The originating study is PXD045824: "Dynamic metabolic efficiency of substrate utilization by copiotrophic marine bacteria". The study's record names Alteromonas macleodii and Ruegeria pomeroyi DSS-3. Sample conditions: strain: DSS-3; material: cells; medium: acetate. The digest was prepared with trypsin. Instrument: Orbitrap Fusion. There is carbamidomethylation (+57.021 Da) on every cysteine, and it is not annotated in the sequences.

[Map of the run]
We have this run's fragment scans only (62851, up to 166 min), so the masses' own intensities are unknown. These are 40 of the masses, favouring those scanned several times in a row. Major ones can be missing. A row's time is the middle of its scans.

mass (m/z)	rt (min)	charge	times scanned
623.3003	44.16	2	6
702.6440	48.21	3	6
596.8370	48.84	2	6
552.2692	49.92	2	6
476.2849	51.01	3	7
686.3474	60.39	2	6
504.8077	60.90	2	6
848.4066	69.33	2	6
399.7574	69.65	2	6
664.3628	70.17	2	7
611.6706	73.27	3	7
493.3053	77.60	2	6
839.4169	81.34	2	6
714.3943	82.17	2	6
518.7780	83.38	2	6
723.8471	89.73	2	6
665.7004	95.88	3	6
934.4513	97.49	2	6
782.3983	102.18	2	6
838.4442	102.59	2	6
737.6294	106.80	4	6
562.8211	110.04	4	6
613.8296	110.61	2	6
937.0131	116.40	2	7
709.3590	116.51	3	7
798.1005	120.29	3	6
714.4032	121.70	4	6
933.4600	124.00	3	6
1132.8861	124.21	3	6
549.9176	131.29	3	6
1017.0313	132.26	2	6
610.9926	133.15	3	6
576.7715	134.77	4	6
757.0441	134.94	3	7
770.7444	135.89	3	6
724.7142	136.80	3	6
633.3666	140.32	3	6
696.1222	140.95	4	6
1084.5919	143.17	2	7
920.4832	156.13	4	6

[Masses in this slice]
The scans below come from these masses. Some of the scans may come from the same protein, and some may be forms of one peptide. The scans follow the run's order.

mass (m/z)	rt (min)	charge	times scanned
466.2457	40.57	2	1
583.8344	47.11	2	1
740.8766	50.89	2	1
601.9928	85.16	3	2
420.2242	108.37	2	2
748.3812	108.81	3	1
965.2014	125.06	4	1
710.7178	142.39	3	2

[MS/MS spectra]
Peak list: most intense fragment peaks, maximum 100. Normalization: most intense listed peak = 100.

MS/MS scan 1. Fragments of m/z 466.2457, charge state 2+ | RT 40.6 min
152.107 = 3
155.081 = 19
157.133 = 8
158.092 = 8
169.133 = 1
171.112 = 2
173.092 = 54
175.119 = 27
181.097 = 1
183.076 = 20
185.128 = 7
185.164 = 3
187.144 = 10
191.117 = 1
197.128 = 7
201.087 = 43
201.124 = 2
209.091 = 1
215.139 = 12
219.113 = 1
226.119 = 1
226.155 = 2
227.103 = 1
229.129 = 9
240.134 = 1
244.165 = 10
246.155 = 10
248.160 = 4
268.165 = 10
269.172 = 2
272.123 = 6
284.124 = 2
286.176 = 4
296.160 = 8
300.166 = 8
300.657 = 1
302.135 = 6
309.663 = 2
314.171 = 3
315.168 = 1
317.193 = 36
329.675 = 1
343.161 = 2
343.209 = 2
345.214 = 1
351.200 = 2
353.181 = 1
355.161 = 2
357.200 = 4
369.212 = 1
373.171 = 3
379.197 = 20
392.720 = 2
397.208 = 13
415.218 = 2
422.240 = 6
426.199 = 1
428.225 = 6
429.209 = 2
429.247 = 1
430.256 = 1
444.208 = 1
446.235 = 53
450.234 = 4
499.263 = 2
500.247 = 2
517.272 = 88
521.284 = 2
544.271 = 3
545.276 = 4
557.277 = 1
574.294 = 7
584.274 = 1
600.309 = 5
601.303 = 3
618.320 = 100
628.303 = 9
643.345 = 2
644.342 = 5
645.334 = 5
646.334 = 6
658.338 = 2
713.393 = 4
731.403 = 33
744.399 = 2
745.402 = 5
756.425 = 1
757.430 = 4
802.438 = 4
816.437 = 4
Assignment: EALTAEAAR (99%)
Source protein: Phosphogluconate dehydratase (edd, Q5LP20)
Ions assigned:
| m/z | ion |
|---|---|
| 618.320 | y6+ |
| 517.272 | y5+ |
| 173.092 | a2+ |
| 446.235 | y4+ |
| 201.087 | b2+ |
| 317.193 | y3+ |
| 731.403 | y7+ |
| 175.119 | y1+ |
| 183.076 | b2-H2O+ |
| 397.208 | b4-H2O+ |
| 215.139 | internal LT |
| 187.144 | internal LT-CO |
| 246.155 | y2+ |
| 229.129 | y2-NH3+ |
| 158.092 | y1-NH3+ |
| 296.160 | b3-H2O+ |
| 300.166 | y3-NH3+ |
| 157.133 | internal AL-CO |
| 185.128 | internal AL |
| 197.128 | internal LT-H2O |
| 302.135 | internal TAE |
| 272.123 | internal AEA |
| 428.225 | y4-H2O+ |
| 600.309 | y6-H2O+ |
| 802.438 | y8+ |
| 713.393 | y7-H2O+ |
| 286.176 | a3+ |
| 357.200 | y7-H2O++ |
| 373.171 | internal TAEA |
| 314.171 | b3+ |
| 500.247 | y5-NH3+ |
| 392.720 | y8-H2O++ |
| 309.663 | y6++ |
| 429.209 | y4-NH3+ |
| 499.263 | y5-H2O+ |
| 343.161 | internal AEAA |
| 284.124 | internal TAE-H2O |
| 415.218 | b4+ |
| 300.657 | y6-H2O++ |
Another precursor seems to contribute: TALVDGQPK (2+), giving y2+ 244.165, y4+ 429.247, y5+ 544.271, y6+ 643.345, y7+ 756.425

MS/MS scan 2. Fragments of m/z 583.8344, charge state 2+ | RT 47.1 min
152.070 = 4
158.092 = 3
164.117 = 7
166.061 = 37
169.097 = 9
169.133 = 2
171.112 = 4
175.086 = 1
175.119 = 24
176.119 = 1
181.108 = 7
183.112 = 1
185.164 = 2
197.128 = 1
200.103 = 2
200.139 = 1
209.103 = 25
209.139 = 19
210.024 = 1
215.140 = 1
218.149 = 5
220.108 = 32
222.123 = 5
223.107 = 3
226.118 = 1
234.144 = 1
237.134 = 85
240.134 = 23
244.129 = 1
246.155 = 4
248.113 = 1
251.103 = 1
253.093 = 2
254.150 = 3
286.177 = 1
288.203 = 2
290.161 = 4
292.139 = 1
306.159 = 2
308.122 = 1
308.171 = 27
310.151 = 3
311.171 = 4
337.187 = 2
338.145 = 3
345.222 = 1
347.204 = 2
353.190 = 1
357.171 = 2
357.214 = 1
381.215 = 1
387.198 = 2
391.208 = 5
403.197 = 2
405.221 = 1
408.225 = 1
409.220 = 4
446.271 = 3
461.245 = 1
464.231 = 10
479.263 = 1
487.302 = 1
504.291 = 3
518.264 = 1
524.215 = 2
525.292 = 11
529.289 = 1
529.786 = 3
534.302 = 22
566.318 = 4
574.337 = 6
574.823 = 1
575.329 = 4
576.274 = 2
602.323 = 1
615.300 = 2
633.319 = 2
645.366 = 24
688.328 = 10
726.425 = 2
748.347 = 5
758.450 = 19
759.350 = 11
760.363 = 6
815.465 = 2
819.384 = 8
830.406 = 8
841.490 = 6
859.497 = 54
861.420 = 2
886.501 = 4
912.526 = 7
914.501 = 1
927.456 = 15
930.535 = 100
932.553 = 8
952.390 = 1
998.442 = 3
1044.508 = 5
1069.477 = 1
Assignment: VHATIAQVTAR (99%)
Source protein: Phosphogluconate dehydratase (edd, Q5LP20)
Ions assigned:
| m/z | ion |
|---|---|
| 930.535 | y9+ |
| 237.134 | b2+ |
| 859.497 | y8+ |
| 308.171 | b3+ |
| 209.103 | internal HA |
| 645.366 | y6+ |
| 175.119 | y1+ |
| 534.302 | y10++ |
| 209.139 | a2+ |
| 758.450 | y7+ |
| 525.292 | y10-H2O++ |
| 912.526 | y9-H2O+ |
| 181.108 | internal HA-CO |
| 841.490 | y8-H2O+ |
| 391.208 | b4-H2O+ |
| 409.220 | b4+ |
| 246.155 | y2+ |
| 290.161 | b3-H2O+ |
| 504.291 | b5-H2O+ |
| 310.151 | internal HAT |
| 158.092 | y1-NH3+ |
| 446.271 | y4+ |
| 347.204 | y3+ |
| 200.103 | internal AQ |
| 574.823 | prec-H2O++ |
| 292.139 | internal HAT-H2O |
| 286.177 | internal ATI |
| 197.128 | internal TI-H2O |
| 215.140 | internal TI |
| 357.214 | internal ATIA |

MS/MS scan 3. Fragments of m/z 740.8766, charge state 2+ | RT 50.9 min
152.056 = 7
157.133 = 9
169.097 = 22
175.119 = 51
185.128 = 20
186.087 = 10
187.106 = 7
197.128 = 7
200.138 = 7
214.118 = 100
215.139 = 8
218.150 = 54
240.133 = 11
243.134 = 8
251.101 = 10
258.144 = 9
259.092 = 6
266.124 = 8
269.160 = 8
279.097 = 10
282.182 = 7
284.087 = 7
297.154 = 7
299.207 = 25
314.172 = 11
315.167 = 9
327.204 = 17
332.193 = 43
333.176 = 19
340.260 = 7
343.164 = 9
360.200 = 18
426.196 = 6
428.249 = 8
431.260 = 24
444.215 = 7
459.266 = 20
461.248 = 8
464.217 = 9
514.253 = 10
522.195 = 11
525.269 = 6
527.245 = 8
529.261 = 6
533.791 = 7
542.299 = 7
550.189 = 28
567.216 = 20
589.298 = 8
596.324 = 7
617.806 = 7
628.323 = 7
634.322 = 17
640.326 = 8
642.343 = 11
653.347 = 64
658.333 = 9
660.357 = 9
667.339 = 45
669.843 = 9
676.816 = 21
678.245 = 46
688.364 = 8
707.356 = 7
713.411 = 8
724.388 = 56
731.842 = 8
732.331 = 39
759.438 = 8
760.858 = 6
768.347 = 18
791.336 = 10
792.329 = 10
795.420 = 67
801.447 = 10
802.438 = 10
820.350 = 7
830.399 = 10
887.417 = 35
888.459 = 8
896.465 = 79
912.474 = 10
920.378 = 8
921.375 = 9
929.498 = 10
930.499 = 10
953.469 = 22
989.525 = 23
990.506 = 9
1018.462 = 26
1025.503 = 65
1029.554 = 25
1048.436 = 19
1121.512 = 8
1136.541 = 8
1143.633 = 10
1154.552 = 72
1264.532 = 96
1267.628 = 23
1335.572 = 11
Assignment: AAALEETAAGHVNAR (99%)
Source protein: Oxidoreductase, short chain dehydrogenase/reductase family (SPO2409, Q5LQS9)
Ions assigned:
| m/z | ion |
|---|---|
| 214.118 | b3+ |
| 896.465 | y9+ |
| 1154.552 | y11+ |
| 795.420 | y8+ |
| 1025.503 | y10+ |
| 653.347 | y6+ |
| 724.388 | y7+ |
| 175.119 | y1+ |
| 299.207 | a4+ |
| 1267.628 | y12+ |
| 459.266 | y4+ |
| 360.200 | y3+ |
| 634.322 | y12++ |
| 327.204 | b4+ |
| 314.172 | internal ALE |
| 669.843 | y13++ |
| 266.124 | internal AGH |
| 1136.541 | y11-H2O+ |
| 596.324 | y5+ |
| 707.356 | y7-NH3+ |

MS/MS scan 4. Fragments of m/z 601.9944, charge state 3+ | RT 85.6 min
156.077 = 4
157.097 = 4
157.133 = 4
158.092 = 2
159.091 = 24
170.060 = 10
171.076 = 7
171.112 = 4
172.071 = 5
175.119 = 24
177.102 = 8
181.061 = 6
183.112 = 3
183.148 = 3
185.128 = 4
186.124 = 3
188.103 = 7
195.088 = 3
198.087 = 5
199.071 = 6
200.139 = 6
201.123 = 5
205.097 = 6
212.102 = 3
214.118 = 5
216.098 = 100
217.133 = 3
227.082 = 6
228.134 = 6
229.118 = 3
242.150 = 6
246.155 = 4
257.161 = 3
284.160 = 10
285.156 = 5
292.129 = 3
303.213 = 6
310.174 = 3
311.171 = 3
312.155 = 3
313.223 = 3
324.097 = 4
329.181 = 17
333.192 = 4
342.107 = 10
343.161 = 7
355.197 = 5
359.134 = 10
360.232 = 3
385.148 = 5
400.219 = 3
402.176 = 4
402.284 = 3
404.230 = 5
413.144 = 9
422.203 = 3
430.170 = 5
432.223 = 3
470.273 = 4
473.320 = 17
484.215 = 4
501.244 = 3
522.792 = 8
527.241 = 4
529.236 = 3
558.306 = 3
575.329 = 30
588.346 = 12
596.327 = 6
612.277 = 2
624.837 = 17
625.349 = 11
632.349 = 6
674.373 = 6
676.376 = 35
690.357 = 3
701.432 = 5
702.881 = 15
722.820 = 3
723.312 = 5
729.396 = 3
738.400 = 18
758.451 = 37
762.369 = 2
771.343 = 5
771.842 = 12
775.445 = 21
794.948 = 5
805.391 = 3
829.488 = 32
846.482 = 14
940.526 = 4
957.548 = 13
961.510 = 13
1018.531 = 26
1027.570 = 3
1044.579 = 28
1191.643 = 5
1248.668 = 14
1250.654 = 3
Assignment: TNIAGVGFSQAGLDAVKR (99%)
Source protein: Acyl-CoA dehydrogenase family protein (SPO0774, Q5LVC8)
Ions assigned:
| m/z | ion |
|---|---|
| 216.098 | b2+ |
| 758.451 | y7+ |
| 829.488 | y8+ |
| 1044.579 | y10+ |
| 175.119 | y1+ |
| 738.400 | y15++ |
| 473.320 | y4+ |
| 624.837 | y12++ |
| 329.181 | b3+ |
| 702.881 | y14++ |
| 1248.668 | y12+ |
| 957.548 | y9+ |
| 588.346 | y5+ |
| 522.792 | y10++ |
| 177.102 | internal GF-CO |
| 188.103 | a2+ |
| 242.150 | internal IAG |
| 205.097 | internal GF |
| 199.071 | b2-NH3+ |
| 200.139 | internal NI-CO |
| 303.213 | y2+ |
| 674.373 | y13++ |
| 596.327 | y11++ |
| 228.134 | internal NI |
| 198.087 | b2-H2O+ |
| 794.948 | y16++ |
| 701.432 | y6+ |
| 214.118 | internal GVG |
| 285.156 | internal AGVG |
| 201.123 | internal LD-CO |
| 1191.643 | y11+ |
| 185.128 | internal IA |
| 157.097 | internal GV |
| 157.133 | internal IA-CO |
| 940.526 | y9-NH3+ |
| 171.112 | internal GL |
| 470.273 | y9-H2O++ |
| 312.155 | b3-NH3+ |
| 311.171 | b3-H2O+ |
| 402.284 | y3+ |
| 229.118 | internal LD |
| 292.129 | internal GFS |
| 729.396 | y15-H2O++ |
| 400.219 | b4+ |
| 158.092 | y1-NH3+ |
Another precursor seems to contribute: WGDAVTPGFVR (2+), giving b3+ 359.134, b4+ 430.170, y5+ 575.329, y6+ 676.376, y7+ 775.445, y8+ 846.482, y9+ 961.510, y10+ 1018.531

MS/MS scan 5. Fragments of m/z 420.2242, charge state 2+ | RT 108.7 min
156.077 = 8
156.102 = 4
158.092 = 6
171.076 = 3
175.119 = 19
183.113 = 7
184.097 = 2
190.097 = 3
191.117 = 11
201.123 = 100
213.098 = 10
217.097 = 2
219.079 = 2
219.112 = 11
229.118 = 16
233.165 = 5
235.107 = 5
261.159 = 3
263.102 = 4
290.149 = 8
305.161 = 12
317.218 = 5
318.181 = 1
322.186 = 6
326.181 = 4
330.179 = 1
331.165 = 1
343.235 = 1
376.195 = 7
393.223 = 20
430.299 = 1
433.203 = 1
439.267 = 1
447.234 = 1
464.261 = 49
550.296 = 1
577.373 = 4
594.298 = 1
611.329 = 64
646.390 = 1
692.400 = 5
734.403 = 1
Assignment: DLFAAFR (99%)
Source protein: Phosphogluconate dehydratase (edd, Q5LP20)
Ions assigned:
| m/z | ion |
|---|---|
| 201.123 | a2+ |
| 611.329 | y5+ |
| 464.261 | y4+ |
| 393.223 | y3+ |
| 175.119 | y1+ |
| 229.118 | b2+ |
| 305.161 | y2-NH3+ |
| 191.117 | internal FA-CO |
| 219.112 | internal FA |
| 290.149 | internal FAA |
| 376.195 | y3-NH3+ |
| 322.186 | y2+ |
| 158.092 | y1-NH3+ |
| 233.165 | internal LF-CO |
| 261.159 | internal LF |
| 447.234 | y4-NH3+ |
| 594.298 | y5-NH3+ |

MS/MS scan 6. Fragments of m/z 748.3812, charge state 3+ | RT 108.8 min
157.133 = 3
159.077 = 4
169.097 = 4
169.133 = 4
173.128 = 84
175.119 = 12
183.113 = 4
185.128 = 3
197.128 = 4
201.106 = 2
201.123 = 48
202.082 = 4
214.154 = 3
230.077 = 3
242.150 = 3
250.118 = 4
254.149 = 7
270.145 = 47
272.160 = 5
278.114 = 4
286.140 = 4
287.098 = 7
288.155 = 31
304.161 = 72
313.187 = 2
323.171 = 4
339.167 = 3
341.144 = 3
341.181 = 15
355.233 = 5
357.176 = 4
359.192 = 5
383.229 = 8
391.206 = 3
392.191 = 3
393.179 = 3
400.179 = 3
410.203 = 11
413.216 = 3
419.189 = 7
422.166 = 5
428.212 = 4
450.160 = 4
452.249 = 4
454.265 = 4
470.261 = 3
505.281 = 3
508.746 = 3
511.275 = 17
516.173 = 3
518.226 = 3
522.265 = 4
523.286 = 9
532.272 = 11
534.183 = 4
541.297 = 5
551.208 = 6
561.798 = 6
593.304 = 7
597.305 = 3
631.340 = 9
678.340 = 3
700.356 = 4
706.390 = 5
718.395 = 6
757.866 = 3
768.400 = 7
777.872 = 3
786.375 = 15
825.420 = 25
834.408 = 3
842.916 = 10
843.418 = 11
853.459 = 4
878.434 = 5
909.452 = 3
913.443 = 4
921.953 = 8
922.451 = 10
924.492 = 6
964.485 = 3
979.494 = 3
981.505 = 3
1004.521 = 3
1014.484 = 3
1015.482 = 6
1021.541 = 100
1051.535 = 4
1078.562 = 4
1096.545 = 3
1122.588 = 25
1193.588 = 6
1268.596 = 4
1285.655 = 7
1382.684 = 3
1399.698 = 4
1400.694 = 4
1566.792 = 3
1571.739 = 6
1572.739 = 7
Assignment: SLSLSALGDNYTPVGHVLDER (99%)
Source protein: Phosphogluconate dehydratase (edd, Q5LP20)
Ions assigned:
| m/z | ion |
|---|---|
| 1021.541 | y9+ |
| 173.128 | a2+ |
| 304.161 | y2+ |
| 201.123 | b2+ |
| 270.145 | b3-H2O+ |
| 288.155 | b3+ |
| 1122.588 | y10+ |
| 825.420 | y7+ |
| 511.275 | y9++ |
| 786.375 | y14++ |
| 175.119 | y1+ |
| 532.272 | y4+ |
| 843.418 | y15++ 13C |
| 922.451 | y17++ 13C |
| 842.916 | y15++ |
| 631.340 | y5+ |
| 383.229 | b4-H2O+ |
| 921.953 | y17++ |
| 768.400 | y6+ |
| 1572.739 | y14+ 13C |
| 1285.655 | y11+ |
| 287.098 | internal GDN |
| 419.189 | y3+ |
| 254.149 | internal PVG |
| 1571.739 | y14+ |
| 924.492 | y8+ |
| 561.798 | y10++ |
| 541.297 | b6-H2O+ |
| 272.160 | internal LSA |
| 359.192 | internal SLSA |
| 878.434 | y16++ |
| 450.160 | internal GDNY |
| 278.114 | internal NY |
| 1400.694 | b14-H2O+ |
| 1399.698 | y12+ |
| 202.082 | internal DN-CO |
| 700.356 | y12++ |
| 286.140 | internal LGD |
| 183.113 | b2-H2O+ |
| 169.133 | internal PV-CO |
| 159.077 | internal SA |
| 913.443 | y17-NH3++ |
| 197.128 | internal PV |
| 250.118 | internal NY-CO |
| 357.176 | internal ALGD |
| 757.866 | y13++ |
| 1004.521 | y9-NH3+ |
| 230.077 | internal DN |
| 185.128 | internal AL |
| 242.150 | internal ALG |
| 157.133 | internal AL-CO |
| 400.179 | internal LGDN |
| 834.408 | y15-NH3++ |
| 470.261 | b5-H2O+ |
| 413.216 | y7++ |
| 391.206 | internal PVGH |
Another precursor seems to contribute: APMLGAHPLYPDQFIANGGFK (3+), giving b2+ 169.097, y5+ 522.265, y6+ 593.304, b7+ 678.340, y7+ 706.390, y8+ 853.459, b10+ 1051.535, y10+ 1096.545, y11+ 1193.588, y14+ 1566.792

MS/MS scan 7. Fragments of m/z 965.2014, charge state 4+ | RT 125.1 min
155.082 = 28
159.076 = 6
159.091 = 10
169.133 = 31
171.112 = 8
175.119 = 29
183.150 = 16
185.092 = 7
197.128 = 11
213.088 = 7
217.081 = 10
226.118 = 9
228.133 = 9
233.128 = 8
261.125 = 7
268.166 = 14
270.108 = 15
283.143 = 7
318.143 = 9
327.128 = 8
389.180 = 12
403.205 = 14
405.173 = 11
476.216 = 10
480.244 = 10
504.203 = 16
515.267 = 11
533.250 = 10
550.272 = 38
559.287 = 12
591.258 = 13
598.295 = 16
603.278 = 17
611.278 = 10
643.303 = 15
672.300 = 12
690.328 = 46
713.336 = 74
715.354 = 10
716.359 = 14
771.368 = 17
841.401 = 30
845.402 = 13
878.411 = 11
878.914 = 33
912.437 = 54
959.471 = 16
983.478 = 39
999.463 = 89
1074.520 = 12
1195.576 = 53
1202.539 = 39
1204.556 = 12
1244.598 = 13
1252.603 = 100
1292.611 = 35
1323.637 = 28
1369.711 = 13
Assignment: AVGPYAMPFASEAIEGDNAPIGPDYAGPVSAQYFNNR as its M+1 isotope (75%); AVGPYAMPFASEAIEGDN[Deamidated]APIGPDYAGPVSAQYFNNR (10%)
The extra dalton could be deamidation or an isotope peak.
Source protein: Acyl-CoA dehydrogenase family protein (SPO0774, Q5LVC8)
Ions assigned for the first candidate:
| m/z | ion |
|---|---|
| 1252.603 | y11+ |
| 999.463 | y8+ |
| 713.336 | y5+ |
| 912.437 | y7+ |
| 1195.576 | y10+ |
| 690.328 | b7+ |
| 983.478 | y18++ |
| 550.272 | y4+ |
| 1292.611 | b13+ |
| 878.914 | y16++ 13C |
| 169.133 | internal PV-CO |
| 841.401 | y6+ |
| 175.119 | y1+ |
| 155.082 | internal GP |
| 1323.637 | y12+ |
| 603.278 | internal PFASEA |
| 598.295 | y10++ |
| 643.303 | internal PIGPDY |
| 270.108 | internal GPD |
| 403.205 | y3+ |
| 268.166 | internal PIG |
| 1074.520 | b11-H2O+ |
| 389.180 | internal GPYA |
| 559.287 | b6+ |
| 878.411 | y16++ |
| 197.128 | internal PV |
| 480.244 | internal PIGPD |
| 217.081 | internal SE |
| 533.250 | y4-NH3+ |
| 228.133 | b3+ |
| 226.118 | internal AGP |
| 318.143 | internal GPY |
| 171.112 | b2+ |
| 233.128 | internal PY-CO |
| 261.125 | internal PY |
| 213.088 | internal PD |
| 185.092 | internal PD-CO |
| 159.076 | internal AS |

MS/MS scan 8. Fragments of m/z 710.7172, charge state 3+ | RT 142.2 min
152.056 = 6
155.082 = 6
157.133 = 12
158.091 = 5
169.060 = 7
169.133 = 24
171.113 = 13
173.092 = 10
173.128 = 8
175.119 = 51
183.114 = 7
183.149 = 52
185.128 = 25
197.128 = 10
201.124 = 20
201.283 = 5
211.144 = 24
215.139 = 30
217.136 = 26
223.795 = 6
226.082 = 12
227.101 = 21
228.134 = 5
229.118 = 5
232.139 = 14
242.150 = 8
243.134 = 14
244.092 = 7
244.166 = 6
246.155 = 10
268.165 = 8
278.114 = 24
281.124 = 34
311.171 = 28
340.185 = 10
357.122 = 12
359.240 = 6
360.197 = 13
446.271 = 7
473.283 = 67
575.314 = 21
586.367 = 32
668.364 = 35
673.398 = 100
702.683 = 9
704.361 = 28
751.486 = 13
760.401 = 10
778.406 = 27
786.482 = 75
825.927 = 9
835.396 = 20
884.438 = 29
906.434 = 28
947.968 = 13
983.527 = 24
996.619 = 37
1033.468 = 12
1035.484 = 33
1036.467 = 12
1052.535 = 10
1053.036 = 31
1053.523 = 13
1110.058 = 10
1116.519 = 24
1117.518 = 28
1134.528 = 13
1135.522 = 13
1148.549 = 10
Assignment: AN[Ammonia-loss]GMPELHSLTPILSILQGR (70%)
Source protein: Phosphogluconate dehydratase (edd, Q5LP20), if the peptide is right
Ions assigned:
| m/z | ion |
|---|---|
| 673.398 | y6+ |
| 786.482 | y7+ |
| 473.283 | y4+ |
| 175.119 | y1+ |
| 996.619 | y9+ |
| 586.367 | y5+ |
| 1117.518 | b11-H2O+ 13C |
| 1116.519 | b11-H2O+ |
| 232.139 | y2+ |
| 1135.522 | b11+ 13C |
| 360.197 | y3+ |
| 1134.528 | b11+ |
| 1033.468 | b10+ |
| 357.122 | b4+ |
| 226.082 | b3+ |
| 340.185 | internal PEL |
| 169.060 | b2+ |
| 158.091 | y1-NH3+ |

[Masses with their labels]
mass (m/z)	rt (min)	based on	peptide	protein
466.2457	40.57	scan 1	EALTAEAAR	edd
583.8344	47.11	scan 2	VHATIAQVTAR	edd
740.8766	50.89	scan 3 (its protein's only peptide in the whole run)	AAALEETAAGHVNAR	Oxidoreductase, short chain dehydrogenase/reductase family (Q5LQS9) (rests on one peptide)
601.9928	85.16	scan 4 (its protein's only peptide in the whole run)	TNIAGVGFSQAGLDAVKR	Acyl-CoA dehydrogenase family protein (Q5LVC8) (rests on one peptide)
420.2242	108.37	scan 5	DLFAAFR	edd
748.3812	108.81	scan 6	SLSLSALGDNYTPVGHVLDER	edd
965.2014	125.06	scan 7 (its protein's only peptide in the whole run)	AVGPYAMPFASEAIEGDNAPIGPDYAGPVSAQYFNNR as its M+1 isotope (uncertain)	Acyl-CoA dehydrogenase family protein (Q5LVC8) (rests on one peptide)
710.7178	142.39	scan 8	AN[Ammonia-loss]GMPELHSLTPILSILQGR (uncertain)	edd, if the peptide is right

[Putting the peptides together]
- Scans 1, 2, 5 and 6: 4 peptides of Phosphogluconate dehydratase (edd, Q5LP20). These scans cover residues 2-12, 255-263, 265-285 and 580-586 of its 601 residues. Scan 8 may belong here too.
- Scans 4 and 7: 2 peptides of Acyl-CoA dehydrogenase family protein (SPO0774, Q5LVC8). These scans cover residues 246-263 and 337-373 of its 396 residues.